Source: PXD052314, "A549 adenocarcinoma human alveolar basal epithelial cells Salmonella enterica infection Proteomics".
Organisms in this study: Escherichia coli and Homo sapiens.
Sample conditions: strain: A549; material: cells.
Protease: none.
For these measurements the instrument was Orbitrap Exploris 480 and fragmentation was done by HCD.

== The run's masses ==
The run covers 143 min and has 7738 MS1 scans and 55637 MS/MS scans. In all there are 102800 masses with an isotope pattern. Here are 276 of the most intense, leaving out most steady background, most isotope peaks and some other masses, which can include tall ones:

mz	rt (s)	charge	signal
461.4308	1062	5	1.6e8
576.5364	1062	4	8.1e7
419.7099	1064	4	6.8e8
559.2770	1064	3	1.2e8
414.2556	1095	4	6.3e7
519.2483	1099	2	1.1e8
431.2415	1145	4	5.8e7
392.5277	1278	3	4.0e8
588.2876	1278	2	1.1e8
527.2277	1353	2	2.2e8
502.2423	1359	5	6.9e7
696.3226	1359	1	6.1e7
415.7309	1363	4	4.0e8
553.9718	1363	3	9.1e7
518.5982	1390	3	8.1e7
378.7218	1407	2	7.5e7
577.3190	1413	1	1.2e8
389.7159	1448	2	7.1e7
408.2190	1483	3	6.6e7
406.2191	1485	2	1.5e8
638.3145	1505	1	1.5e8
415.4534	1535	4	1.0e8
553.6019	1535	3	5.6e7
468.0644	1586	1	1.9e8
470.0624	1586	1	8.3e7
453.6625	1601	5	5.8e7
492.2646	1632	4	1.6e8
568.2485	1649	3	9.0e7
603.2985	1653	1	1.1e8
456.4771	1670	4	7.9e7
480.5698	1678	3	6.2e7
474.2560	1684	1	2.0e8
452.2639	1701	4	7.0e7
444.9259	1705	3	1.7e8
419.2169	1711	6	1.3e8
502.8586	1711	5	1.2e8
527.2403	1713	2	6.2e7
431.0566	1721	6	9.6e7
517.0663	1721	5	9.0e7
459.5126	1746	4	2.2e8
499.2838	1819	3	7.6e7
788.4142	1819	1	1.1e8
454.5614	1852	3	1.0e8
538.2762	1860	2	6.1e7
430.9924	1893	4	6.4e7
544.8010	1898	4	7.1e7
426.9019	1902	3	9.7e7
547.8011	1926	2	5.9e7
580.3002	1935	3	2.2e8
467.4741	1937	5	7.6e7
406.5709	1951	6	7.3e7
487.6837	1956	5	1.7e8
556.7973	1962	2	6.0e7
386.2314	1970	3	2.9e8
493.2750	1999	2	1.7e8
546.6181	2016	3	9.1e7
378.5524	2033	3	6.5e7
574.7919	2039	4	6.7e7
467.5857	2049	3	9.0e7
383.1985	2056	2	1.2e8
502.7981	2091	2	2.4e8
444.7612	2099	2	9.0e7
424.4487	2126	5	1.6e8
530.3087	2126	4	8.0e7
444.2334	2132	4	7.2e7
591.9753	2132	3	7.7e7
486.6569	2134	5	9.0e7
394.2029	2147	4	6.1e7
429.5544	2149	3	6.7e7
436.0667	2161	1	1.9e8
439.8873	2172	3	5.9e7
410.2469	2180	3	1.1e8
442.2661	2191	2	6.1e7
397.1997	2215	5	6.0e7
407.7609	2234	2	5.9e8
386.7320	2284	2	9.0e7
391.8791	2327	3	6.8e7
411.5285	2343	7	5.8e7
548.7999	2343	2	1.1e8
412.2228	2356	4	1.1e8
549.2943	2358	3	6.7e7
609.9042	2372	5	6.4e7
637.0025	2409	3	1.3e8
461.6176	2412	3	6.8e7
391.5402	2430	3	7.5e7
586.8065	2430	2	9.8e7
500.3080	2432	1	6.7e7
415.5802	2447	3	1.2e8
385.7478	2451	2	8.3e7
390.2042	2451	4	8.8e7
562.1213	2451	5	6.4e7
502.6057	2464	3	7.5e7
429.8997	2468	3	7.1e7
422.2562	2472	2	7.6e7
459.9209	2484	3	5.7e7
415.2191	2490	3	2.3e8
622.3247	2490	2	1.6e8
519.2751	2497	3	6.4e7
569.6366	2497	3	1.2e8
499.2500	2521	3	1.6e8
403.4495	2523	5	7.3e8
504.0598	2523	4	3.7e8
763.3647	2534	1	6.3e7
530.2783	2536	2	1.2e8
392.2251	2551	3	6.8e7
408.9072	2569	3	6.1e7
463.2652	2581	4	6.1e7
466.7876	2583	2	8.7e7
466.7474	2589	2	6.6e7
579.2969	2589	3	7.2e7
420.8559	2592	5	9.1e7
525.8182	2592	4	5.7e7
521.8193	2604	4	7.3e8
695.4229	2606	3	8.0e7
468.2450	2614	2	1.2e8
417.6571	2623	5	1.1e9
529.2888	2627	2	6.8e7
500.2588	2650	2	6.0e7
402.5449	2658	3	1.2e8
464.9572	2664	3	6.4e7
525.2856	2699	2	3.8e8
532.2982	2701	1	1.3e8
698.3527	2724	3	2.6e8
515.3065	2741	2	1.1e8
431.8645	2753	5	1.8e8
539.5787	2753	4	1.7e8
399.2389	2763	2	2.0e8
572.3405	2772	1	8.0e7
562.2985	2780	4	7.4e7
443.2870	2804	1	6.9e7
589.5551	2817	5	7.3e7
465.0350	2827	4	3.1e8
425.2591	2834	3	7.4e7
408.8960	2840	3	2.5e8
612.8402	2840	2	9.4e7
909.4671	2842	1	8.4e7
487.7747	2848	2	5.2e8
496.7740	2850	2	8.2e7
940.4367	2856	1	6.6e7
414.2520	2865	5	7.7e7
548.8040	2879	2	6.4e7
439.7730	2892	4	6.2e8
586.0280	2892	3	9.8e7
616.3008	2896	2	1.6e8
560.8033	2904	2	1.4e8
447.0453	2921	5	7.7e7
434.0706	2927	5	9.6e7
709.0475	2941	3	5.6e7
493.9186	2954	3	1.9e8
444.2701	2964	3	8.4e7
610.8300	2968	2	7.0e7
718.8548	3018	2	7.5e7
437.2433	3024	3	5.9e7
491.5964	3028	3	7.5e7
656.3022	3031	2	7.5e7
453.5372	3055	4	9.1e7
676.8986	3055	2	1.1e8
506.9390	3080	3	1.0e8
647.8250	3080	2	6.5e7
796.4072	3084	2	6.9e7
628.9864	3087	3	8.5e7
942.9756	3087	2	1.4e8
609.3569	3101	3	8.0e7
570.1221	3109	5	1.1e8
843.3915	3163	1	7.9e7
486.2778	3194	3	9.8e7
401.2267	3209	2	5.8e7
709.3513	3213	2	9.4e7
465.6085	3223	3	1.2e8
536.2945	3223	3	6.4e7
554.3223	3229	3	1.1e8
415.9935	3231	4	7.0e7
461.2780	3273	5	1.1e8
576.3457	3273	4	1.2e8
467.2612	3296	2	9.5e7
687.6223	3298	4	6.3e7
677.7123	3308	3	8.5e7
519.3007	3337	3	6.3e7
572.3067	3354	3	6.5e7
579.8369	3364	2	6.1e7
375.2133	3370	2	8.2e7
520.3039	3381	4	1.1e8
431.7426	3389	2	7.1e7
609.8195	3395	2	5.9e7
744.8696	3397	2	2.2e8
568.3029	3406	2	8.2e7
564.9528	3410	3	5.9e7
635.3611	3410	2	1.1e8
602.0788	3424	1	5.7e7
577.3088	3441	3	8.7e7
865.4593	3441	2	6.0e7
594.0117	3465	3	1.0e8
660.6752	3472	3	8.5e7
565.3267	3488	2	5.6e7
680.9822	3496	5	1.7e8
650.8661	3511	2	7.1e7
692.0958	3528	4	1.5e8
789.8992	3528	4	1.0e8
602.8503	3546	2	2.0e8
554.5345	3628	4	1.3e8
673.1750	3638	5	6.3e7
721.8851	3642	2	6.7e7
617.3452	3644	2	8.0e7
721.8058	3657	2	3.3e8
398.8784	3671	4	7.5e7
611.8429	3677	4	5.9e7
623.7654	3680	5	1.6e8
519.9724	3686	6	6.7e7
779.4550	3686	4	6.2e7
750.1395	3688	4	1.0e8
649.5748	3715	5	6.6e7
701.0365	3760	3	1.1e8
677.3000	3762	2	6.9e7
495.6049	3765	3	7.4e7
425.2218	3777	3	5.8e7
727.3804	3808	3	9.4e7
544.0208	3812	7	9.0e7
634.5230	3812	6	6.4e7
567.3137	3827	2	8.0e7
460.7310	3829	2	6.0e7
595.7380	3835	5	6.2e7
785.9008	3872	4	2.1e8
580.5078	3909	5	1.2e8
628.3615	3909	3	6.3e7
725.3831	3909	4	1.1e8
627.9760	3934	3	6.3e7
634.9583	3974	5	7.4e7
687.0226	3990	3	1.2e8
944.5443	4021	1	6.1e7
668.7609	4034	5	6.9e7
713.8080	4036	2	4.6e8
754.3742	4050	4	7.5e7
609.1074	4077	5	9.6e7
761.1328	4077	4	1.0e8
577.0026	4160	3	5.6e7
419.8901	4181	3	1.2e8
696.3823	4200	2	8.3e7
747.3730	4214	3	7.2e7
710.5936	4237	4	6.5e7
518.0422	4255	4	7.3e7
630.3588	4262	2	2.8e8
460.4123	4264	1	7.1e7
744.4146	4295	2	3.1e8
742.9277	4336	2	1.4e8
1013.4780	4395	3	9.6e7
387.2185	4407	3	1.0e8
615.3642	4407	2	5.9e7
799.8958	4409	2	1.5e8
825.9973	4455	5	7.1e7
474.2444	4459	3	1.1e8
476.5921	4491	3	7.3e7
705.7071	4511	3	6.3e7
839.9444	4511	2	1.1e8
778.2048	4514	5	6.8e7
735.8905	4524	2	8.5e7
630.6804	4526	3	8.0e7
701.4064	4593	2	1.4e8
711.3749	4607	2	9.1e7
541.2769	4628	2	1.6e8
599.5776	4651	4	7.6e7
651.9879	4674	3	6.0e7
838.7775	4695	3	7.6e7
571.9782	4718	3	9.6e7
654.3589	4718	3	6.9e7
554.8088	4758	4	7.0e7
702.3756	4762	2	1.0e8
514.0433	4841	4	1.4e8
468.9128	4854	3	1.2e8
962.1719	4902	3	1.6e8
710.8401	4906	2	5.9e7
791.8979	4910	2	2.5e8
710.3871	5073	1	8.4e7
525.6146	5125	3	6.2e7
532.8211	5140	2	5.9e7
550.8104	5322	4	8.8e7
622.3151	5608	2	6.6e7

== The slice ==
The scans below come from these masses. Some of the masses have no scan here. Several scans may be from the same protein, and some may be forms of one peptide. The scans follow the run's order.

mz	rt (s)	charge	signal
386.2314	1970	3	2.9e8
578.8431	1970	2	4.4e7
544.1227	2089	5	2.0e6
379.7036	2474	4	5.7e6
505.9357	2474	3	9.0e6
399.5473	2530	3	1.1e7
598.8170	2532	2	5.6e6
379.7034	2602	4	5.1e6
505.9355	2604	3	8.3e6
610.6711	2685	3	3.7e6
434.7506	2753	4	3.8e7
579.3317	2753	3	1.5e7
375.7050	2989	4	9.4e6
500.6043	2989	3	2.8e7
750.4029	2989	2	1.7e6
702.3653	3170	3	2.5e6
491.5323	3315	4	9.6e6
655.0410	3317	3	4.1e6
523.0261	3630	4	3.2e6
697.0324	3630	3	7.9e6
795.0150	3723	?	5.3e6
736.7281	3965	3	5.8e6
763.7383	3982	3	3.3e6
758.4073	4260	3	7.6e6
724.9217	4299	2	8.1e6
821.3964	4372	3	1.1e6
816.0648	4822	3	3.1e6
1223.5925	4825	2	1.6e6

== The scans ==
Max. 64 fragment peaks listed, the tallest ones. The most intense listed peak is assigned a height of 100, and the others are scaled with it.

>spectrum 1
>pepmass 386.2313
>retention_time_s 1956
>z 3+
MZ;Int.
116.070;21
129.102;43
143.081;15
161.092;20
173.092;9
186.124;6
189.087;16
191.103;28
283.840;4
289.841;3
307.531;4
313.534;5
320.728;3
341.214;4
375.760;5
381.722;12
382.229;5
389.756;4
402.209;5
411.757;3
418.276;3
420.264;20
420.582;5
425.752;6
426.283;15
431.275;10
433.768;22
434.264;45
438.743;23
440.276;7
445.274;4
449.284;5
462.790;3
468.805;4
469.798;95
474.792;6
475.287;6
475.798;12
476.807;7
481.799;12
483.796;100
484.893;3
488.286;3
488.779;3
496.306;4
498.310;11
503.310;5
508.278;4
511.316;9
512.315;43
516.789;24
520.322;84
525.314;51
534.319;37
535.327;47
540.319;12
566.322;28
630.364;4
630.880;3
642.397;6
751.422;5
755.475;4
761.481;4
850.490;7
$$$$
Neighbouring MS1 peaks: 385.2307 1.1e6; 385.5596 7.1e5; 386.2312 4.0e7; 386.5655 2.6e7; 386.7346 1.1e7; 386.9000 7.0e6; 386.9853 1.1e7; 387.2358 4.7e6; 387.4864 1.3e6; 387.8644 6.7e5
Call: STGRLPRVVTA [0.99]
Fragment ions: 161.092 -> a(2)+; 173.092 -> y(2)-H2O+; 189.087 -> b(2)+; 191.103 -> y(2)+; 402.209 -> b(4)+; 425.752 -> b(8)-NH3++; 434.264 -> b(8)++; 474.792 -> b(9)-H2O++; 475.287 -> b(9)-NH3++; 475.798 -> y(9)-H2O++; 483.796 -> b(9)++; 525.314 -> b(10)-H2O++; 534.319 -> b(10)++; 535.327 -> y(10)++; 642.397 -> y(6)+; 751.422 -> b(7)-NH3+; 755.475 -> y(7)+; 850.490 -> b(8)-NH3+

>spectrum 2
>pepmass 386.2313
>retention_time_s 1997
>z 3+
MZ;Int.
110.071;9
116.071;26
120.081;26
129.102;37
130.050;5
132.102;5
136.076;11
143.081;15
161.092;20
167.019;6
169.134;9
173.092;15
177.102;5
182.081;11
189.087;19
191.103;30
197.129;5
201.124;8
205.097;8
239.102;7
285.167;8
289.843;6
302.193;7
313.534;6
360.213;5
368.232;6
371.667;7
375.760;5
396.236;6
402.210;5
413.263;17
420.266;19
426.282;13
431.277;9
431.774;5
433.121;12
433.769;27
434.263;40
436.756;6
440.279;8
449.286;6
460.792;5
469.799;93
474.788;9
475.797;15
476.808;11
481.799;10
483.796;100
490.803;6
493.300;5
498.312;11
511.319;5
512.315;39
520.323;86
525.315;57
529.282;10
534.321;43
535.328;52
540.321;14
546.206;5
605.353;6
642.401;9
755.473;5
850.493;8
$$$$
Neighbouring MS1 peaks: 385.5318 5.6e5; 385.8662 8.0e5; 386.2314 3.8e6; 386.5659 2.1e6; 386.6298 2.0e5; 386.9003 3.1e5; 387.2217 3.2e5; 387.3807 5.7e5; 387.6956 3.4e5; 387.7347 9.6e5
Same precursor as scan 1. Recurring here: that scan's b(2)+, b(4)+, b(8)++, b(9)++, b(10)++, y(2)+, y(7)+ and y(10)++.
Call: STGRLPRVVTA [0.99]
Fragment ions: 161.092 -> a(2)+; 173.092 -> y(2)-H2O+; 189.087 -> b(2)+; 191.103 -> y(2)+; 402.210 -> b(4)+; 434.263 -> b(8)++; 474.788 -> b(9)-H2O++; 475.797 -> y(9)-H2O++; 483.796 -> b(9)++; 525.315 -> b(10)-H2O++; 534.321 -> b(10)++; 535.328 -> y(10)++; 755.473 -> y(7)+; 850.493 -> b(8)-NH3+

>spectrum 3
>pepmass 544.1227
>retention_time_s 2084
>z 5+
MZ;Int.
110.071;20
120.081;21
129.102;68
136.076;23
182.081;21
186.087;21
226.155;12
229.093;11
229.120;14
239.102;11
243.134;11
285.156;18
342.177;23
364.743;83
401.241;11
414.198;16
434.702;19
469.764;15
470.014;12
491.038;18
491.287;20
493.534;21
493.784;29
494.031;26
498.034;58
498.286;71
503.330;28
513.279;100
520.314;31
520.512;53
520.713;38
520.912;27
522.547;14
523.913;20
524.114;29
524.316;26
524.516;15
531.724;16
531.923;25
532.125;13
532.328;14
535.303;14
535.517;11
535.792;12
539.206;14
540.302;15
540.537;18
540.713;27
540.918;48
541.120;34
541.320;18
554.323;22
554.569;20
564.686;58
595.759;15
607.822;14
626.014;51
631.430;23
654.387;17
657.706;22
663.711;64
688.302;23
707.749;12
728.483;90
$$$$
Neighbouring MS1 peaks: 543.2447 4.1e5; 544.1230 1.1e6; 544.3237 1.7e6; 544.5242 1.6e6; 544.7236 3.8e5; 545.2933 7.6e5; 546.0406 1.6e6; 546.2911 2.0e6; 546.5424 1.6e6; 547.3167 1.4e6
Call: RRNAVLEADFAKRGYKLPKVRKT [0.90]
Fragment ions: 120.081 -> Imm-F; 136.076 -> Imm-Y; 285.156 -> internal NAV; 364.743 -> y(6)++; 498.286 -> b(4)+; 503.330 -> y(4)+; 513.279 -> b(9)++; 540.713 -> precursor-NH3^5; 540.918 -> precursor-NH3^5 13C; 541.120 -> precursor-NH3^5 13C2; 541.320 -> precursor-NH3^5 13C3; 564.686 -> y(14)+++; 626.014 -> b(16)+++; 631.430 -> y(5)+; 663.711 -> b(17)+++; 728.483 -> y(6)+

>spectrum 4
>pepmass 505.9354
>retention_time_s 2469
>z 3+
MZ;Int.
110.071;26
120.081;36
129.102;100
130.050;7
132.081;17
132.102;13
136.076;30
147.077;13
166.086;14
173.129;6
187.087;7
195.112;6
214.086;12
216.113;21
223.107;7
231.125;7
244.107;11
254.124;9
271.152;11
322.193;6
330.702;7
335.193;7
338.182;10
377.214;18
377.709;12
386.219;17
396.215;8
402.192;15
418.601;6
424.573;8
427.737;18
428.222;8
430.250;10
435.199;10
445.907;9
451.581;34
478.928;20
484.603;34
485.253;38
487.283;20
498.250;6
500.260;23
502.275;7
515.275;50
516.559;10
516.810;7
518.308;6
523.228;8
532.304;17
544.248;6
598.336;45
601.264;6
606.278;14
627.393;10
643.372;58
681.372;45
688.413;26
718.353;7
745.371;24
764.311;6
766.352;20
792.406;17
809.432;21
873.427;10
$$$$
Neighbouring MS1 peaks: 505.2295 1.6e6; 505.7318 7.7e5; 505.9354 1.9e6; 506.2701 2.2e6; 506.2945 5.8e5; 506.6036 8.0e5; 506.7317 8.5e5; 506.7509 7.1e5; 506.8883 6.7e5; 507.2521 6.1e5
Call: NRMLKQM[Oxidation]LFRY [0.99]
Fragment ions: 120.081 -> Imm-F; 136.076 -> Imm-Y; 254.124 -> b(2)-NH3+; 271.152 -> b(2)+; 322.193 -> b(5)++; 338.182 -> y(2)+; 377.214 -> b(6)-H2O++; 377.709 -> b(6)-NH3++; 386.219 -> b(6)++; 402.192 -> b(3)+; 484.603 -> precursor-CH4SO+++; 485.253 -> y(3)+; 487.283 -> a(4)+; 498.250 -> b(4)-NH3+; 500.260 -> precursor-NH3+++; 515.275 -> b(4)+; 598.336 -> y(4)+; 643.372 -> b(5)+; 681.372 -> y(5)-CH4SO+; 745.371 -> y(5)+; 809.432 -> y(6)-CH4SO+; 873.427 -> y(6)+

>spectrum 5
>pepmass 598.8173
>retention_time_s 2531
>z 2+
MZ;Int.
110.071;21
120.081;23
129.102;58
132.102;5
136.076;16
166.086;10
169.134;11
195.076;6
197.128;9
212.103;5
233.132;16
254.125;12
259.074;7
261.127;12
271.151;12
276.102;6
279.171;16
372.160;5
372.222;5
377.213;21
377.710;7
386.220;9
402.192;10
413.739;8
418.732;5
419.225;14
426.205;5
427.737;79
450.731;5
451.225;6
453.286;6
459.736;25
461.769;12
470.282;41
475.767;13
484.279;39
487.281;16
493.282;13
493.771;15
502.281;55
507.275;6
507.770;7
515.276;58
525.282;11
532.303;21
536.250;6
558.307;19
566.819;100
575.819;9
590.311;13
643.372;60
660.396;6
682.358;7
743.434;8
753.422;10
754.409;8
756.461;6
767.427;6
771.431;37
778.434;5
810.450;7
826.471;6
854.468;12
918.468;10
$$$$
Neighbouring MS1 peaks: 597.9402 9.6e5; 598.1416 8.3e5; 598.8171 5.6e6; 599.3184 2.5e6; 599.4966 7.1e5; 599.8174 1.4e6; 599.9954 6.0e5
Relative to scan 4, this peptide measures about 319.16 Da lighter. Shared peaks include scan 4's b(2)+, b(3)+, b(4)+, b(5)+ and b(6)++. Shifted by that mass: that scan's y(3)+ to 166.086 (y(1)+ here), y(4)+ to 279.171 (y(2)+ here), y(5)+ to 426.205 (y(3)+ here).
Call: NRMLKQM[Oxidation]LF [0.99]
Fragment ions: 120.081 -> Imm-F; 166.086 -> y(1)+; 254.125 -> b(2)-NH3+; 271.151 -> b(2)+; 279.171 -> y(2)+; 377.213 -> b(6)-H2O++; 386.220 -> b(6)++; 402.192 -> b(3)+; 426.205 -> y(3)+; 450.731 -> b(7)-H2O++; 451.225 -> b(7)-NH3++; 459.736 -> b(7)++; 487.281 -> a(4)+; 507.275 -> b(8)-H2O++; 507.770 -> b(8)-NH3++; 515.276 -> b(4)+; 536.250 -> y(4)-H2O+; 566.819 -> precursor-CH4SO++; 643.372 -> b(5)+; 682.358 -> y(5)+; 743.434 -> a(6)+; 753.422 -> b(6)-H2O+; 754.409 -> b(6)-NH3+; 771.431 -> b(6)+; 854.468 -> b(7)-CH4SO+; 918.468 -> b(7)+

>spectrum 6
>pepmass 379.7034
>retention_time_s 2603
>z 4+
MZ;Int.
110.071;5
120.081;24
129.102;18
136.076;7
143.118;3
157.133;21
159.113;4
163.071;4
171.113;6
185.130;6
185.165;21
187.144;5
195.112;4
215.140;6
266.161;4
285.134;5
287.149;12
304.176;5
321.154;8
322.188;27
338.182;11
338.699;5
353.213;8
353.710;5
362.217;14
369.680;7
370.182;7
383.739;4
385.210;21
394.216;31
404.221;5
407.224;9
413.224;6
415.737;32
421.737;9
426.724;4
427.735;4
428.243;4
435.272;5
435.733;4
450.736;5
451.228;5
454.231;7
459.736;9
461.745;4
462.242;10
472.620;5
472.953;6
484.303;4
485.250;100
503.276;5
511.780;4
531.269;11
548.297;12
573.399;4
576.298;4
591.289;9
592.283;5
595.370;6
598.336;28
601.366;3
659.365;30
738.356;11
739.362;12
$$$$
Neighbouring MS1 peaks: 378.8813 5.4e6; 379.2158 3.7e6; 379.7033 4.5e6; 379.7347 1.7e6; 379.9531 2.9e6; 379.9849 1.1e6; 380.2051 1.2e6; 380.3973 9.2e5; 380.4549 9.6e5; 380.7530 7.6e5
Same neutral mass as scan 4, at another charge, but 2 min later. A modification may sit on another residue here, which would move the fragments between the two sites. Recurring here: that scan's y(2)+, y(3)+ and y(4)+.
Call: NRM[Oxidation]LKQMLFRY [0.99]
Fragment ions: 120.081 -> Imm-F; 136.076 -> Imm-Y; 304.176 -> internal FR; 321.154 -> y(2)-NH3+; 338.182 -> y(2)+; 385.210 -> b(6)-H2O++; 394.216 -> b(6)++; 459.736 -> b(7)++; 485.250 -> y(3)+; 503.276 -> a(4)+; 531.269 -> b(4)+; 595.370 -> b(5)-CH4SO+; 598.336 -> y(4)+; 659.365 -> b(5)+

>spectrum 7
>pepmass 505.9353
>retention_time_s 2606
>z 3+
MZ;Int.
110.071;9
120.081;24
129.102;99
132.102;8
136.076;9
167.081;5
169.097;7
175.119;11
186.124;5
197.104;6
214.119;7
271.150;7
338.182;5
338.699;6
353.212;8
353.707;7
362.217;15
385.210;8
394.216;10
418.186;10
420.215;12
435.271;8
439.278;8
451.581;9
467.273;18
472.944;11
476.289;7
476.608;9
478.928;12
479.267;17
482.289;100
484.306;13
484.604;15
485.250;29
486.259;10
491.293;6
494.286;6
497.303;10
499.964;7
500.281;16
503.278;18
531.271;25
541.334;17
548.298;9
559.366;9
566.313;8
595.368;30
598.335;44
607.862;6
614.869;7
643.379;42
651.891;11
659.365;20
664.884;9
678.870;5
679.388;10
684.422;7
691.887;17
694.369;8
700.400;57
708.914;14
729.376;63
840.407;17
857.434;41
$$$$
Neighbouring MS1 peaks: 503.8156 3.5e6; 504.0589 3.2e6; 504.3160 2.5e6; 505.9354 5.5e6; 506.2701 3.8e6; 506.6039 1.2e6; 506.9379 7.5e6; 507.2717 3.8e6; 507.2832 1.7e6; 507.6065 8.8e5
The same precursor as scan 4, but 2 min later. A modification may sit on another residue here, which would move the fragments between the two sites. Recurring here: scan 4's b(2)+, y(2)+, y(3)+ and y(4)+.
Call: NRM[Oxidation]LKQMLFRY [0.99]
Fragment ions: 120.081 -> Imm-F; 136.076 -> Imm-Y; 271.150 -> b(2)+; 338.182 -> y(2)+; 385.210 -> b(6)-H2O++; 394.216 -> b(6)++; 418.186 -> b(3)+; 467.273 -> b(4)-CH4SO+; 484.604 -> precursor-CH4SO+++; 485.250 -> y(3)+; 503.278 -> a(4)+; 531.271 -> b(4)+; 548.298 -> internal MLFR; 595.368 -> b(5)-CH4SO+; 598.335 -> y(4)+; 659.365 -> b(5)+; 729.376 -> y(5)+; 840.407 -> y(6)-NH3+; 857.434 -> y(6)+

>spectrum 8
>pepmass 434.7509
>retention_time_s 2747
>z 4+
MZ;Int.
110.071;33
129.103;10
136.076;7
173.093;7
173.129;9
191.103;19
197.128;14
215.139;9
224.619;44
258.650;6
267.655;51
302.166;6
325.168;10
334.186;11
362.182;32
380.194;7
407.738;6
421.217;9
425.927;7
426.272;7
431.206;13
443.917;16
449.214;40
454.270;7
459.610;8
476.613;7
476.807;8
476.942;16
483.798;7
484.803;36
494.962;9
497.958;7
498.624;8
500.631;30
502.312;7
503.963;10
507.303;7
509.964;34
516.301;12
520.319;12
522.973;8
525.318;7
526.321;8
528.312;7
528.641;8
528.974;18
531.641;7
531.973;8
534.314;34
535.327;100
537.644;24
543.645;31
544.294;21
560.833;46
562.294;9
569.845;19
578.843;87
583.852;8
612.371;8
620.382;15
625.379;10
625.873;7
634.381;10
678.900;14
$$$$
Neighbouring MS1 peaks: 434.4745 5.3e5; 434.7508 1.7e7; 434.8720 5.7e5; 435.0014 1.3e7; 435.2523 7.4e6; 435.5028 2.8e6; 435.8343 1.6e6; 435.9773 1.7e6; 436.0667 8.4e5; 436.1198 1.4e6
Call: ELHSLSTGRLPRVVTA [0.90]
Fragment ions: 110.071 -> Imm-H; 173.093 -> y(2)-H2O+; 191.103 -> y(2)+; 215.139 -> a(2)+; 325.168 -> b(6)-H2O++; 362.182 -> b(3)-H2O+; 380.194 -> b(3)+; 449.214 -> b(4)-H2O+; 484.803 -> y(9)++; 498.624 -> y(14)+++; 526.321 -> y(10)-H2O++; 528.312 -> y(5)-NH3+; 535.327 -> y(10)++; 562.294 -> b(5)-H2O+; 578.843 -> y(11)++; 678.900 -> y(13)++

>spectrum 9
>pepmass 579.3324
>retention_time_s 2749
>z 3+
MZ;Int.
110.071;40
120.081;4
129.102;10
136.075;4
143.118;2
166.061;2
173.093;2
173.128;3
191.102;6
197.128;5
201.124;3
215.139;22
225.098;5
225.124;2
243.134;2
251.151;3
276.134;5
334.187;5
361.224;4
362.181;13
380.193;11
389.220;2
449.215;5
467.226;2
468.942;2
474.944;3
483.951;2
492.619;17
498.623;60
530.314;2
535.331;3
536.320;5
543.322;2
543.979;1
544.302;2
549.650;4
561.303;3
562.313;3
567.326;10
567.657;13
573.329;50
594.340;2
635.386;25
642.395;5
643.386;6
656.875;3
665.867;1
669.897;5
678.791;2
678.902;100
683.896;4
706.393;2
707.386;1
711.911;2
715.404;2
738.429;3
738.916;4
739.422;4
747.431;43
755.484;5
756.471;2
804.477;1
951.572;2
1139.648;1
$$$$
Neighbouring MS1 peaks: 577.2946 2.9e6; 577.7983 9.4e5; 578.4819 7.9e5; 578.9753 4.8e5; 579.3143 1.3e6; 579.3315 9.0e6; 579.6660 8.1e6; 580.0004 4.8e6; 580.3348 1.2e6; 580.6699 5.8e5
The same neutral mass as scan 8, in a different charge state and at about the same time. The peaks in common include scan 8's b(3)+, y(2)+, y(10)++, y(13)++ and y(14)+++.
Call: ELHSLSTGRLPRVVTA [0.90]
Fragment ions: 110.071 -> Imm-H; 173.093 -> y(2)-H2O+; 173.128 -> internal SL-CO; 191.102 -> y(2)+; 201.124 -> internal SL; 215.139 -> a(2)+; 225.098 -> internal HS; 225.124 -> b(2)-H2O+; 243.134 -> b(2)+; 251.151 -> internal LH; 362.181 -> b(3)-H2O+; 380.193 -> b(3)+; 449.215 -> b(4)-H2O+; 467.226 -> b(4)+; 498.623 -> y(14)+++; 535.331 -> y(10)++; 536.320 -> y(15)+++; 573.329 -> precursor-H2O+++; 635.386 -> y(12)++; 642.395 -> y(6)+; 665.867 -> b(12)-NH3++; 669.897 -> y(13)-H2O++; 678.902 -> y(13)++; 715.404 -> b(13)-NH3++; 738.429 -> y(14)-H2O++; 738.916 -> y(14)-NH3++; 739.422 -> y(14)-NH3++ 13C; 747.431 -> y(14)++; 755.484 -> y(7)+; 951.572 -> y(9)-NH3+; 1139.648 -> y(11)-NH3+

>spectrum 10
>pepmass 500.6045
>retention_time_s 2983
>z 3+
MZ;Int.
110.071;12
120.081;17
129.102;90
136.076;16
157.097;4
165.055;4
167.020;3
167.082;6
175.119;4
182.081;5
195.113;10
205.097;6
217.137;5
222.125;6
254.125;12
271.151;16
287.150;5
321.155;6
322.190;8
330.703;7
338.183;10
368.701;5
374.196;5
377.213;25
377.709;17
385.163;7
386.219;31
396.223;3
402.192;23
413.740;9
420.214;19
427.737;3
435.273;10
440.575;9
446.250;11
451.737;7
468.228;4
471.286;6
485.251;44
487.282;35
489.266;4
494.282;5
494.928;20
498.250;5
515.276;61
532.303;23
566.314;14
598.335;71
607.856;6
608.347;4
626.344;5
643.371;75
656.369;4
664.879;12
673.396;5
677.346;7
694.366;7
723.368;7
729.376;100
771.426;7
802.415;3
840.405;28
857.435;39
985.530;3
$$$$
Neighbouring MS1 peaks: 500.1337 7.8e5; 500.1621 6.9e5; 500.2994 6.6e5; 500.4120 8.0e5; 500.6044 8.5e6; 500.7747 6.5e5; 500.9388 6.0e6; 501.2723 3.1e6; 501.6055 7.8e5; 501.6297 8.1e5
Against scan 7, the neutral mass is about 15.99 Da lighter. The peaks in common include scan 7's b(2)+, y(2)+, y(3)+, y(4)+, y(5)+ and y(6)+. Shifted by that mass, divided by the ion's charge: scan 7's b(3)+ to 402.192, b(4)+ to 515.276, b(5)+ to 643.371, b(6)++ to 386.219.
Call: NRMLKQMLFRY [0.99]
Fragment ions: 120.081 -> Imm-F; 136.076 -> Imm-Y; 182.081 -> y(1)+; 254.125 -> b(2)-NH3+; 271.151 -> b(2)+; 321.155 -> y(2)-NH3+; 322.190 -> b(5)++; 338.183 -> y(2)+; 374.196 -> a(3)+; 377.213 -> b(6)-H2O++; 377.709 -> b(6)-NH3++; 385.163 -> b(3)-NH3+; 386.219 -> b(6)++; 402.192 -> b(3)+; 451.737 -> b(7)++; 468.228 -> y(3)-NH3+; 485.251 -> y(3)+; 487.282 -> a(4)+; 494.928 -> precursor-NH3+++; 498.250 -> b(4)-NH3+; 515.276 -> b(4)+; 598.335 -> y(4)+; 626.344 -> b(5)-NH3+; 643.371 -> b(5)+; 729.376 -> y(5)+; 771.426 -> b(6)+; 840.405 -> y(6)-NH3+; 857.435 -> y(6)+; 985.530 -> y(7)+

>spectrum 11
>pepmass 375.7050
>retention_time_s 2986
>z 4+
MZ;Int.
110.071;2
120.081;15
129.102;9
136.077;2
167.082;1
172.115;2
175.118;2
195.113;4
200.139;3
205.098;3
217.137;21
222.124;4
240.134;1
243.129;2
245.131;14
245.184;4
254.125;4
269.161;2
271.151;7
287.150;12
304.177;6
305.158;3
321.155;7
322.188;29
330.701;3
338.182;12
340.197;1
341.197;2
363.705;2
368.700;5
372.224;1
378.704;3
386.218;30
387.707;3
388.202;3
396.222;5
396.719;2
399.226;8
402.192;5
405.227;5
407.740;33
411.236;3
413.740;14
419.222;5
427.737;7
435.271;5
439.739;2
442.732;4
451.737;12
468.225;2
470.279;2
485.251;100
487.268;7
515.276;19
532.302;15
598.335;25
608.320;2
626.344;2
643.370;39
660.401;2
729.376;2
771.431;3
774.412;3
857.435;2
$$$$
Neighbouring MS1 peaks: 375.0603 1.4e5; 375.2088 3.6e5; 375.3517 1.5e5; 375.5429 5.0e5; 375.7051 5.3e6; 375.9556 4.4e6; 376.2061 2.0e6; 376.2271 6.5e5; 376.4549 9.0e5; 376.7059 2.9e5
Same neutral mass as scan 10, in a different charge state and at about the same time. Shared peaks include that scan's b(6)+, b(6)++, b(7)++, y(2)+, y(3)+, y(4)+, y(5)+ and y(6)+.
Call: NRMLKQMLFRY [0.99]
Fragment ions: 120.081 -> Imm-F; 217.137 -> internal ML-CO; 243.129 -> y(3)++; 245.131 -> internal ML; 254.125 -> b(2)-NH3+; 271.151 -> b(2)+; 304.177 -> internal FR; 321.155 -> y(2)-NH3+; 322.188 -> b(5)++; 338.182 -> y(2)+; 386.218 -> b(6)++; 388.202 -> internal KQM; 402.192 -> b(3)+; 442.732 -> b(7)-H2O++; 451.737 -> b(7)++; 468.225 -> y(3)-NH3+; 485.251 -> y(3)+; 515.276 -> b(4)+; 598.335 -> y(4)+; 626.344 -> b(5)-NH3+; 643.370 -> b(5)+; 729.376 -> y(5)+; 771.431 -> b(6)+; 857.435 -> y(6)+

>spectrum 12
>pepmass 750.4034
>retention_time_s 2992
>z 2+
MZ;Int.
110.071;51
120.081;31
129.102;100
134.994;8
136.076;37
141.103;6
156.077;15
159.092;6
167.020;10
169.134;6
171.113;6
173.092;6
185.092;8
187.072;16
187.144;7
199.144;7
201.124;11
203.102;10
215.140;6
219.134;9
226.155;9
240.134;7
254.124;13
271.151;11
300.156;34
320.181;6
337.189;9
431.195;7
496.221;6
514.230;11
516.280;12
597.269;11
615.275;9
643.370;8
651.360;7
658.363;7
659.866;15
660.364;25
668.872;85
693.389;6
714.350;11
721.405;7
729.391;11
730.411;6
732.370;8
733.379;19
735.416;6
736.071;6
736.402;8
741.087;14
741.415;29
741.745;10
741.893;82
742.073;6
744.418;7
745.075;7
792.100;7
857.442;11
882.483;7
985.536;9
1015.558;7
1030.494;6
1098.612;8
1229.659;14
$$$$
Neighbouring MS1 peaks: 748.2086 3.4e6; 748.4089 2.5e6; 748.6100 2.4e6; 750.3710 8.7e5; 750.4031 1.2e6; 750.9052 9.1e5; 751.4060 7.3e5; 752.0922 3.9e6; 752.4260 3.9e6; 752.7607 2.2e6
Same neutral mass as scan 10, at another charge and at about the same time. Recurring here: that scan's b(2)+, b(5)+, y(6)+ and y(7)+.
Call: NRMLKQMLFRY [0.99]
Fragment ions: 120.081 -> Imm-F; 136.076 -> Imm-Y; 254.124 -> b(2)-NH3+; 271.151 -> b(2)+; 643.370 -> b(5)+; 651.360 -> b(10)-NH3++; 659.866 -> b(10)++; 693.389 -> y(10)++; 741.893 -> precursor-NH3++; 857.442 -> y(6)+; 985.536 -> y(7)+; 1015.558 -> b(8)+; 1098.612 -> y(8)+; 1229.659 -> y(9)+

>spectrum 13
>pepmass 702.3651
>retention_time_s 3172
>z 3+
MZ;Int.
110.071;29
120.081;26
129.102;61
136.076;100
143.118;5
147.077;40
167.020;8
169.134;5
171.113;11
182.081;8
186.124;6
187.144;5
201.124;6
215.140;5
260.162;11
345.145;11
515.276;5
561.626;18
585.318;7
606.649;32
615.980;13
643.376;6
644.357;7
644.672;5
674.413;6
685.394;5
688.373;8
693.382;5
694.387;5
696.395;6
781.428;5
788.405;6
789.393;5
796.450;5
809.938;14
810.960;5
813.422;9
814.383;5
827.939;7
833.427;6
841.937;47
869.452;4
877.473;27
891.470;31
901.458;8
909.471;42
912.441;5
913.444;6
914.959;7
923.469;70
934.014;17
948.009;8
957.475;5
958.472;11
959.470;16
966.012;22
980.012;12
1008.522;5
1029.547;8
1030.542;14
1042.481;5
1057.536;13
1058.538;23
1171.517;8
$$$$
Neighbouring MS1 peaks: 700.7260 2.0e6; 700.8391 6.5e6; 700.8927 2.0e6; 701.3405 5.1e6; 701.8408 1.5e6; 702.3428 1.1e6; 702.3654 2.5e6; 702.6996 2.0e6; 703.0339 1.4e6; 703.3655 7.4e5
Call: NRMLKQM[Oxidation]LFRYQGYIGA [0.90]
Fragment ions: 120.081 -> Imm-F; 136.076 -> Imm-Y; 143.118 -> internal IG-CO; 147.077 -> y(2)+; 171.113 -> internal IG; 260.162 -> y(3)+; 515.276 -> b(4)+; 643.376 -> b(5)+; 813.422 -> b(12)++; 833.427 -> b(13)-NH3++; 841.937 -> b(13)++; 914.959 -> b(14)-NH3++; 923.469 -> b(14)++; 980.012 -> b(15)++; 1008.522 -> b(16)++

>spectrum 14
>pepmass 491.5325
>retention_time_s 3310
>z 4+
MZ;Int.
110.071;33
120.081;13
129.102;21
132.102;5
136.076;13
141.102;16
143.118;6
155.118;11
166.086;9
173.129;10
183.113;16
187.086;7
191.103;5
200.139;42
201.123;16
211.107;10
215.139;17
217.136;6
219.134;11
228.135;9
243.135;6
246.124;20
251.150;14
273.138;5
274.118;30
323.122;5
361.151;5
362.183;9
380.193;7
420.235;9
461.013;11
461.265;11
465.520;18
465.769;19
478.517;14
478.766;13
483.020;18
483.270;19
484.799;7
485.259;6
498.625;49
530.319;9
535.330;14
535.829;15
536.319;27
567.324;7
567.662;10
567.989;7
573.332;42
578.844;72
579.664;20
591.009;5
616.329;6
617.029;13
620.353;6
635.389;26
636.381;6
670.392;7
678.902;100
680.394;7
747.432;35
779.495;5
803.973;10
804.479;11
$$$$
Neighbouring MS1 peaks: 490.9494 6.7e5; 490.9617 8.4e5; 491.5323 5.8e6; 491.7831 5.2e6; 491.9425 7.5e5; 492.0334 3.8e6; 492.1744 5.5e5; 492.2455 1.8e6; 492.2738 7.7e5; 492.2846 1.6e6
Relative to scan 9, the neutral mass is about 227.13 Da heavier. Recurring here: scan 9's y(2)+, y(10)++, y(12)++, y(13)++, y(14)++, y(14)+++ and y(15)+++.
Call: NLELHSLSTGRLPRVVTA [0.99]
Fragment ions: 110.071 -> Imm-H; 173.129 -> internal SL-CO; 183.113 -> internal SL-H2O; 191.103 -> y(2)+; 200.139 -> a(2)+; 201.123 -> internal SL; 211.107 -> b(2)-NH3+; 215.139 -> internal LE-CO; 228.135 -> b(2)+; 243.135 -> internal LE; 251.150 -> internal LH; 362.183 -> internal ELH-H2O; 380.193 -> internal ELH; 498.625 -> y(14)+++; 535.330 -> y(10)++; 535.829 -> y(10)++ 13C; 536.319 -> y(15)+++; 578.844 -> y(11)++; 617.029 -> y(17)+++; 635.389 -> y(12)++; 670.392 -> y(13)-NH3++; 678.902 -> y(13)++; 747.432 -> y(14)++; 803.973 -> y(15)++; 804.479 -> y(15)++ 13C

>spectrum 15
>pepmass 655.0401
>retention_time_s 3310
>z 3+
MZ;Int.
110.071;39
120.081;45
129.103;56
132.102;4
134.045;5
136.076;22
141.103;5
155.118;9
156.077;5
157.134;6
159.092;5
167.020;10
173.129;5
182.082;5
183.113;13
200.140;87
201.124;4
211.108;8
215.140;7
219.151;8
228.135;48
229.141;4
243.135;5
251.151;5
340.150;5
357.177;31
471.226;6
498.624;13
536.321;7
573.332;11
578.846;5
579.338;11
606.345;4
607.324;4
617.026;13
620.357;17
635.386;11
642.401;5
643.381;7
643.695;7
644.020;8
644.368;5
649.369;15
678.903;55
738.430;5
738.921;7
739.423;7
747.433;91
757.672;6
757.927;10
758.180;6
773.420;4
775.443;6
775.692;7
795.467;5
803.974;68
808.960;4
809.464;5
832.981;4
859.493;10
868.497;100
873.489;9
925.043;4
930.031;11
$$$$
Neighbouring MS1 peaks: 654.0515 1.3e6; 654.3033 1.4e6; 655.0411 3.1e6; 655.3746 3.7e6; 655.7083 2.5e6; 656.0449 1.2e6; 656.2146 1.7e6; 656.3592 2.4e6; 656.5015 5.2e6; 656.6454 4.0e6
The same neutral mass as scan 14, at another charge and at about the same time. Recurring here: scan 14's b(2)+, y(11)++, y(12)++, y(13)++, y(14)++, y(15)++, y(15)+++ and y(17)+++.
Call: NLELHSLSTGRLPRVVTA [0.90]
Fragment ions: 110.071 -> Imm-H; 173.129 -> internal SL-CO; 183.113 -> internal SL-H2O; 200.140 -> a(2)+; 201.124 -> internal SL; 211.108 -> b(2)-NH3+; 215.140 -> internal LE-CO; 228.135 -> b(2)+; 243.135 -> internal LE; 251.151 -> internal LH; 340.150 -> b(3)-NH3+; 357.177 -> b(3)+; 536.321 -> y(15)+++; 578.846 -> y(11)++; 579.338 -> y(16)+++; 607.324 -> b(5)+; 617.026 -> y(17)+++; 635.386 -> y(12)++; 642.401 -> y(6)+; 649.369 -> precursor-NH3+++; 678.903 -> y(13)++; 738.430 -> y(14)-H2O++; 738.921 -> y(14)-NH3++; 739.423 -> y(14)-NH3++ 13C; 747.433 -> y(14)++; 795.467 -> y(15)-NH3++; 803.974 -> y(15)++; 859.493 -> y(16)-H2O++; 868.497 -> y(16)++; 925.043 -> y(17)++

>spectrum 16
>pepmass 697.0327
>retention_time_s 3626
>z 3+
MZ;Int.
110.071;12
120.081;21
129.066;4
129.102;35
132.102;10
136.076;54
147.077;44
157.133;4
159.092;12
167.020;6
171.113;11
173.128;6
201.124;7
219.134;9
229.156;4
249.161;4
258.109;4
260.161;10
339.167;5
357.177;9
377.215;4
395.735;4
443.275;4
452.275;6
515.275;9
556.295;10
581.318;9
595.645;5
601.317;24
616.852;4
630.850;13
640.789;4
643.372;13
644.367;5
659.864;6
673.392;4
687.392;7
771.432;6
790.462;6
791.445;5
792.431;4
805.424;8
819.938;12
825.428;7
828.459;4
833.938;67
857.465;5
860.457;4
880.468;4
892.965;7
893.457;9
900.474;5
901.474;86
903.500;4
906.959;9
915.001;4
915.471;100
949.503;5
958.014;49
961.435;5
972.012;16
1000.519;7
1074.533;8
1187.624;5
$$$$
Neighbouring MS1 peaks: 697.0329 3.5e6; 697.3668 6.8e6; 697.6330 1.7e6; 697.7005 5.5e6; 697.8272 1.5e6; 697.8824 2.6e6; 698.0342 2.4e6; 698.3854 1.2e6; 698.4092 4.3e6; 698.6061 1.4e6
Relative to scan 13, the neutral mass is about 16.00 Da lighter. Shared peaks include scan 13's b(4)+, b(5)+, y(2)+ and y(3)+. Shifted by that mass, divided by the ion's charge: that scan's b(12)++ to 805.424, b(13)++ to 833.938, b(14)++ to 915.471, b(15)++ to 972.012, b(16)++ to 1000.519.
Call: NRMLKQMLFRYQGYIGA [0.99]
Fragment ions: 120.081 -> Imm-F; 129.066 -> y(2)-H2O+; 136.076 -> Imm-Y; 147.077 -> y(2)+; 171.113 -> internal IG; 260.161 -> y(3)+; 377.215 -> b(6)-H2O++; 515.275 -> b(4)+; 643.372 -> b(5)+; 659.864 -> b(10)++; 771.432 -> b(6)+; 805.424 -> b(12)++; 825.428 -> b(13)-NH3++; 833.938 -> b(13)++; 906.959 -> b(14)-NH3++; 915.471 -> b(14)++; 972.012 -> b(15)++; 1000.519 -> b(16)++; 1074.533 -> y(9)+; 1187.624 -> y(10)+

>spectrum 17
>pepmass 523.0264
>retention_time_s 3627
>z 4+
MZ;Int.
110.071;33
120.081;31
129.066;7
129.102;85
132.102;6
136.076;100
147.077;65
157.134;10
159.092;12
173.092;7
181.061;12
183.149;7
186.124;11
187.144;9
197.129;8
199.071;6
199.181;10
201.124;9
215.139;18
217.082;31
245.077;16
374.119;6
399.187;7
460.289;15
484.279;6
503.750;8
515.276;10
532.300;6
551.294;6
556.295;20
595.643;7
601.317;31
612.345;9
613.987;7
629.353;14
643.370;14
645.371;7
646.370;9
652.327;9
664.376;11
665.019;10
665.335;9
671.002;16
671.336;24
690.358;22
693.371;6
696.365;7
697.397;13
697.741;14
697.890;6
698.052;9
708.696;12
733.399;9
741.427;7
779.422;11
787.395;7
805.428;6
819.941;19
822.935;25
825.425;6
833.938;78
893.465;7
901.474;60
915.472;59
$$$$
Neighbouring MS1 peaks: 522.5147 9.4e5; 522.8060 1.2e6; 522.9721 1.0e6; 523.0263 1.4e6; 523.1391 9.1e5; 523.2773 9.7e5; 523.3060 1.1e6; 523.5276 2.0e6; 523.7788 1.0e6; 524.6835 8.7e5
The same neutral mass as scan 16, in a different charge state and at about the same time. Shared peaks include that scan's b(4)+, b(5)+, b(12)++, b(13)++, b(14)++ and y(2)+.
Call: NRMLKQMLFRYQGYIGA [0.90]
Fragment ions: 120.081 -> Imm-F; 129.066 -> y(2)-H2O+; 136.076 -> Imm-Y; 147.077 -> y(2)+; 515.276 -> b(4)+; 556.295 -> b(13)+++; 643.370 -> b(5)+; 805.428 -> b(12)++; 825.425 -> b(13)-NH3++; 833.938 -> b(13)++; 915.472 -> b(14)++

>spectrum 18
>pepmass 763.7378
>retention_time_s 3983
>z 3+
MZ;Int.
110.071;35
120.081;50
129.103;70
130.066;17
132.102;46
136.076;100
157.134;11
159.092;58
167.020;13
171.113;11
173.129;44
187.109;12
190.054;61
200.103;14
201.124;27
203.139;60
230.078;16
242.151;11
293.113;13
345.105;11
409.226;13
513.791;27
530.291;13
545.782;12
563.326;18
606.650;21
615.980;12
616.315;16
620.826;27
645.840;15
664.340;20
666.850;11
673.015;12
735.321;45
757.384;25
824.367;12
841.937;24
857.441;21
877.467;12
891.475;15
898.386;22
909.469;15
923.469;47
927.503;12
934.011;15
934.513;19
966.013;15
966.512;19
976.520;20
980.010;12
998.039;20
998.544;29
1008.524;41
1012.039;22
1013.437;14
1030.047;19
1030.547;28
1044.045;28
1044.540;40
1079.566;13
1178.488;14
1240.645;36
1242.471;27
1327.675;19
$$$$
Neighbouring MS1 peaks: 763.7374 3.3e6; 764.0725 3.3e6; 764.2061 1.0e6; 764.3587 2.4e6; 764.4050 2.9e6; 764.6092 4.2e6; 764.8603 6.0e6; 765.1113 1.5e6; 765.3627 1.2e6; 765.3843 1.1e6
Compared with scan 13, the neutral mass is about 184.12 Da heavier. Shared peaks include scan 13's b(13)++, b(14)++, b(15)++ and b(16)++.
Call: NRMLKQM[Oxidation]LFRYQGYIGAAL [0.55]; or NRM[Oxidation]LKQMLFRYQGYIGAAL [0.35]
Too few site-determining ions to place the modification firmly.
Fragment ions for the first candidate: 120.081 -> Imm-F; 132.102 -> y(1)+; 136.076 -> Imm-Y; 200.103 -> internal GAA; 203.139 -> y(2)+; 242.151 -> internal IGA; 841.937 -> b(13)++; 923.469 -> b(14)++; 980.010 -> b(15)++; 1008.524 -> b(16)++; 1044.045 -> b(17)++; 1044.540 -> b(17)++ 13C; 1079.566 -> b(18)++

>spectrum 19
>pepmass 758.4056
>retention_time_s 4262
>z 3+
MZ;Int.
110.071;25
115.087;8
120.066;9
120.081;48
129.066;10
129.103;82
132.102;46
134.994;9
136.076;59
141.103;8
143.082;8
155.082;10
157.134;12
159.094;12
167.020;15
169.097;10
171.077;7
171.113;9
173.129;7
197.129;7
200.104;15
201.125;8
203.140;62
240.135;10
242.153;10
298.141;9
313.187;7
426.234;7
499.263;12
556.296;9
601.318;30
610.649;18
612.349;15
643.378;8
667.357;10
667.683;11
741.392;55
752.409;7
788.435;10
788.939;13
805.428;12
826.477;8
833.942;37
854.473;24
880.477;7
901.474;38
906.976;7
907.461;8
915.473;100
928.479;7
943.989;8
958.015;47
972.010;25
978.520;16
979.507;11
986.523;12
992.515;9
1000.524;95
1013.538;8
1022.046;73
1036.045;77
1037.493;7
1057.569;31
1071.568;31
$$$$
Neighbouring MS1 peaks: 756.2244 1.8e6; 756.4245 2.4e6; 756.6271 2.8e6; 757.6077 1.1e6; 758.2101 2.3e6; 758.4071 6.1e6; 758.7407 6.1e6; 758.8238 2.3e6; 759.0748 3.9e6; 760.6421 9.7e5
Compared with scan 17, this peptide measures about 184.12 Da heavier. Recurring here: that scan's b(5)+, b(12)++, b(13)++ and b(14)++.
Call: NRMLKQMLFRYQGYIGAAL [0.99]
Fragment ions: 115.087 -> internal AA-CO; 120.081 -> Imm-F; 129.066 -> internal GA; 132.102 -> y(1)+; 136.076 -> Imm-Y; 143.082 -> internal AA; 171.113 -> internal IG; 200.104 -> internal GAA; 203.140 -> y(2)+; 313.187 -> b(5)-H2O++; 556.296 -> y(10)++; 643.378 -> b(5)+; 741.392 -> b(11)++; 752.409 -> precursor-H2O+++; 805.428 -> b(12)++; 833.942 -> b(13)++; 915.473 -> b(14)++; 972.010 -> b(15)++; 1000.524 -> b(16)++; 1036.045 -> b(17)++; 1071.568 -> b(18)++

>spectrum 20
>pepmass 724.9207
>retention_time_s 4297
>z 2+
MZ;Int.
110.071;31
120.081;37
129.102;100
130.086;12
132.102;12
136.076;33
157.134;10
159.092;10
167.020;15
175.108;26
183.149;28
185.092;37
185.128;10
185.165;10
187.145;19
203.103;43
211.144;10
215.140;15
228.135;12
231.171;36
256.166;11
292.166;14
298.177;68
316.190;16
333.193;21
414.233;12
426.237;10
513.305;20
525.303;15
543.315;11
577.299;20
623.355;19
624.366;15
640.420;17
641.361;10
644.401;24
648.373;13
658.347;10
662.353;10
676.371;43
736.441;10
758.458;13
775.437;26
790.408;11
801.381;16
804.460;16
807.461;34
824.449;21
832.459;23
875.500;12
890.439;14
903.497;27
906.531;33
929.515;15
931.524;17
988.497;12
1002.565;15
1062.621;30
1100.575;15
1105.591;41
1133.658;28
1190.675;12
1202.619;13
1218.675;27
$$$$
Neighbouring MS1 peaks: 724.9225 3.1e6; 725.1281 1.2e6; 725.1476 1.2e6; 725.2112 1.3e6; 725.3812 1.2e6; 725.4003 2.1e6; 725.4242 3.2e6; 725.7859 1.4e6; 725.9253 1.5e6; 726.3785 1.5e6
Call: TTIAGVVYKDGIVL [0.99]
Fragment ions: 132.102 -> y(1)+; 136.076 -> Imm-Y; 175.108 -> a(2)+; 185.092 -> b(2)-H2O+; 203.103 -> b(2)+; 228.135 -> internal AGV; 231.171 -> y(2)+; 256.166 -> internal GVV; 298.177 -> b(3)-H2O+; 316.190 -> b(3)+; 414.233 -> internal KDGI; 426.237 -> b(5)-H2O+; 525.303 -> b(6)-H2O+; 543.315 -> b(6)+; 624.366 -> b(7)-H2O+; 644.401 -> y(6)+; 807.461 -> y(7)+; 906.531 -> y(8)+; 1062.621 -> y(10)+; 1105.591 -> b(11)+; 1133.658 -> y(11)+; 1190.675 -> a(12)+; 1218.675 -> b(12)+

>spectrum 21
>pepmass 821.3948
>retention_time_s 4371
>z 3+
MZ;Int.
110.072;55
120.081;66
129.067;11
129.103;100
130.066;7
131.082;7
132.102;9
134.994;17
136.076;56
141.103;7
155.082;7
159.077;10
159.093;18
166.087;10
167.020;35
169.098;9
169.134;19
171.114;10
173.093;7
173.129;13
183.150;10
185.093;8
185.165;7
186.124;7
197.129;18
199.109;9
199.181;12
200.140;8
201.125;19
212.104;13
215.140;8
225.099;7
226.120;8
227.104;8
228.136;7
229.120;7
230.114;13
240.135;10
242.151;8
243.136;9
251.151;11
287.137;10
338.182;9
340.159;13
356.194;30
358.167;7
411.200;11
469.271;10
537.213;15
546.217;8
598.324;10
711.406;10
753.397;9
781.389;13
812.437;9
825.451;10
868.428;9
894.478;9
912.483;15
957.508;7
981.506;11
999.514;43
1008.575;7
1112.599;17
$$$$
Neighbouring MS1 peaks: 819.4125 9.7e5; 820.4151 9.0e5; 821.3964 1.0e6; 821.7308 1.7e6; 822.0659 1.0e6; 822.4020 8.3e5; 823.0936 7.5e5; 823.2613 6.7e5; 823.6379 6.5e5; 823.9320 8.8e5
Call: GAGTAADTDM[Oxidation]TTQLISSNLELHSL [0.98]
Fragment ions: 110.072 -> Imm-H; 129.067 -> b(2)+; 132.102 -> y(1)+; 201.125 -> y(2)-H2O+; 212.104 -> internal AGT-H2O; 230.114 -> internal AGT; 287.137 -> b(4)+; 338.182 -> y(3)-H2O+; 340.159 -> b(5)-H2O+; 356.194 -> y(3)+; 411.200 -> b(6)-H2O+; 598.324 -> y(5)+; 711.406 -> y(6)+; 825.451 -> y(7)+; 894.478 -> y(8)-H2O+; 912.483 -> y(8)+; 981.506 -> y(9)-H2O+; 999.514 -> y(9)+; 1112.599 -> y(10)+

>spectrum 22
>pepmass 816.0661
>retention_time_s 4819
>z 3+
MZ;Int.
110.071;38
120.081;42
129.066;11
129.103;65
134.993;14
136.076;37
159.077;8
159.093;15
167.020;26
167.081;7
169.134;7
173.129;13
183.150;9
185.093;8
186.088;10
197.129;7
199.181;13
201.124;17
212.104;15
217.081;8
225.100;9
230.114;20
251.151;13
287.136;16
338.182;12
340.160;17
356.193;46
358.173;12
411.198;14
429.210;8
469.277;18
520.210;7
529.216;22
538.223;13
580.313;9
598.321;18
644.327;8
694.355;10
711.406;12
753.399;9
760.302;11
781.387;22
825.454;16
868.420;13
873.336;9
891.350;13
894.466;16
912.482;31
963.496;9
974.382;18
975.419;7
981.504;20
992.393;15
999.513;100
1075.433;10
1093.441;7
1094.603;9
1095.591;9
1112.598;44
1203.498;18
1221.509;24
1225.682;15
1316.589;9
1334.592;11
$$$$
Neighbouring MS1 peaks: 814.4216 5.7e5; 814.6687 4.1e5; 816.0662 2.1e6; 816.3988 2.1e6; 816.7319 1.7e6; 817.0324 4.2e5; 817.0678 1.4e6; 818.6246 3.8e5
Compared with scan 21, this peptide measures about 15.99 Da lighter. The peaks in common include scan 21's b(4)+, y(3)+, y(5)+, y(6)+, y(7)+, y(8)+, y(9)+ and y(10)+.
Call: GAGTAADTDMTTQLISSNLELHSL [0.99]
Fragment ions: 110.071 -> Imm-H; 129.066 -> b(2)+; 159.077 -> internal GT; 186.088 -> b(3)+; 201.124 -> y(2)-H2O+; 212.104 -> internal TQ-H2O; 217.081 -> internal DT; 225.100 -> internal HS; 230.114 -> internal TQ; 251.151 -> internal LH; 287.136 -> b(4)+; 338.182 -> y(3)-H2O+; 340.160 -> b(5)-H2O+; 356.193 -> y(3)+; 358.173 -> b(5)+; 411.198 -> b(6)-H2O+; 429.210 -> b(6)+; 469.277 -> y(4)+; 580.313 -> y(5)-H2O+; 598.321 -> y(5)+; 711.406 -> y(6)+; 825.454 -> y(7)+; 873.336 -> b(10)-H2O+; 891.350 -> b(10)+; 894.466 -> y(8)-H2O+; 912.482 -> y(8)+; 974.382 -> b(11)-H2O+; 981.504 -> y(9)-H2O+; 992.393 -> b(11)+; 999.513 -> y(9)+; 1075.433 -> b(12)-H2O+; 1093.441 -> b(12)+; 1112.598 -> y(10)+; 1203.498 -> b(13)-H2O+; 1221.509 -> b(13)+; 1225.682 -> y(11)+; 1316.589 -> b(14)-H2O+; 1334.592 -> b(14)+

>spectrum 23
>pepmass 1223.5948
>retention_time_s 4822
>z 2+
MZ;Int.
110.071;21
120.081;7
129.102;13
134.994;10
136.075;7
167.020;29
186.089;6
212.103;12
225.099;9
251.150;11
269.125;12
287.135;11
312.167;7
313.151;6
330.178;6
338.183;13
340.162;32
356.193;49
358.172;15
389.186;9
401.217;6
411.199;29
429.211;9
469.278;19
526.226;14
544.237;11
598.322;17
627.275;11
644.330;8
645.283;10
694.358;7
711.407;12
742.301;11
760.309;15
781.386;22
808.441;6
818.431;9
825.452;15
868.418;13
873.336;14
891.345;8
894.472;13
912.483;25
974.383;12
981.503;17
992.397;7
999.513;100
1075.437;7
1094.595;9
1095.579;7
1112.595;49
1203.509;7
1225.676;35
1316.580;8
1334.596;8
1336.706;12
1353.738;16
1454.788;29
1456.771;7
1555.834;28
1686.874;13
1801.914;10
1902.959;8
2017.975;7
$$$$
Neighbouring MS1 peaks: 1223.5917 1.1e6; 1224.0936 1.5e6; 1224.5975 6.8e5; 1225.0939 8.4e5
Same neutral mass as scan 22, in a different charge state and at about the same time. The peaks in common include that scan's y(4)+, y(5)+, y(6)+, y(7)+, y(8)+, y(9)+, y(10)+ and y(11)+.
Call: GAGTAADTDMTTQLISSNLELHSL [0.99]
Fragment ions: 110.071 -> Imm-H; 186.089 -> b(3)+; 225.099 -> internal HS; 251.150 -> internal LH; 269.125 -> b(4)-H2O+; 287.135 -> b(4)+; 330.178 -> a(5)+; 338.183 -> y(3)-H2O+; 340.162 -> b(5)-H2O+; 356.193 -> y(3)+; 358.172 -> b(5)+; 401.217 -> a(6)+; 411.199 -> b(6)-H2O+; 429.211 -> b(6)+; 469.278 -> y(4)+; 526.226 -> b(7)-H2O+; 544.237 -> b(7)+; 598.322 -> y(5)+; 627.275 -> b(8)-H2O+; 645.283 -> b(8)+; 711.407 -> y(6)+; 742.301 -> b(9)-H2O+; 760.309 -> b(9)+; 825.452 -> y(7)+; 873.336 -> b(10)-H2O+; 891.345 -> b(10)+; 894.472 -> y(8)-H2O+; 912.483 -> y(8)+; 974.383 -> b(11)-H2O+; 981.503 -> y(9)-H2O+; 992.397 -> b(11)+; 999.513 -> y(9)+; 1075.437 -> b(12)-H2O+; 1094.595 -> y(10)-H2O+; 1095.579 -> y(10)-NH3+; 1112.595 -> y(10)+; 1203.509 -> b(13)-H2O+; 1225.676 -> y(11)+; 1316.580 -> b(14)-H2O+; 1334.596 -> b(14)+; 1336.706 -> y(12)-NH3+; 1353.738 -> y(12)+; 1454.788 -> y(13)+; 1555.834 -> y(14)+; 1686.874 -> y(15)+; 1801.914 -> y(16)+; 1902.959 -> y(17)+; 2017.975 -> y(18)+

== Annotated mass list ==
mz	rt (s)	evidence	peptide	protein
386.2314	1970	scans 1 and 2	STGRLPRVVTA	PSMB7
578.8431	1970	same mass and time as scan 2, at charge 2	STGRLPRVVTA	PSMB7
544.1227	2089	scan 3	RRNAVLEADFAKRGYKLPKVRKT	PSMB7
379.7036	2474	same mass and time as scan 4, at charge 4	NRMLKQM[Oxidation]LFRY	PSMB7
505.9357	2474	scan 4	NRMLKQM[Oxidation]LFRY	PSMB7
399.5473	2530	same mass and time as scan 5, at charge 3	NRMLKQM[Oxidation]LF	PSMB7
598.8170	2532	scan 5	NRMLKQM[Oxidation]LF	PSMB7
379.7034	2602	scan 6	NRM[Oxidation]LKQMLFRY	PSMB7
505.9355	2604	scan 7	NRM[Oxidation]LKQMLFRY	PSMB7
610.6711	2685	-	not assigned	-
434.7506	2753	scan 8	ELHSLSTGRLPRVVTA	PSMB7
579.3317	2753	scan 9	ELHSLSTGRLPRVVTA	PSMB7
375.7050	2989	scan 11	NRMLKQMLFRY	PSMB7
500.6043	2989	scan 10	NRMLKQMLFRY	PSMB7
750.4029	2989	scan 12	NRMLKQMLFRY	PSMB7
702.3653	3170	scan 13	NRMLKQM[Oxidation]LFRYQGYIGA	PSMB7
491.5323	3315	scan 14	NLELHSLSTGRLPRVVTA	PSMB7
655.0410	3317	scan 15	NLELHSLSTGRLPRVVTA	PSMB7
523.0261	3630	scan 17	NRMLKQMLFRYQGYIGA	PSMB7
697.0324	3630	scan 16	NRMLKQMLFRYQGYIGA	PSMB7
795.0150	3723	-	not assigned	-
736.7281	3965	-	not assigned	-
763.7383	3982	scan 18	NRMLKQM[Oxidation]LFRYQGYIGAAL (site uncertain)	PSMB7
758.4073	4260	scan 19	NRMLKQMLFRYQGYIGAAL	PSMB7
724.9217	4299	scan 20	TTIAGVVYKDGIVL	PSMB7
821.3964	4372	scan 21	GAGTAADTDM[Oxidation]TTQLISSNLELHSL	PSMB7
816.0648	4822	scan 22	GAGTAADTDMTTQLISSNLELHSL	PSMB7
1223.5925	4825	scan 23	GAGTAADTDMTTQLISSNLELHSL	PSMB7

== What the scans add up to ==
- Scans 1, 2, 3, 4, 5, 6, 7, 8, 9, 10, 11, 12, 13, 14, 15, 16, 17, 18, 19, 20, 21, 22 and 23: 10 peptides of Proteasome subunit beta type-7 (PSMB7, Q99436). These scans cover residues 20-42, 44-57 and 88-141 of its 277 residues.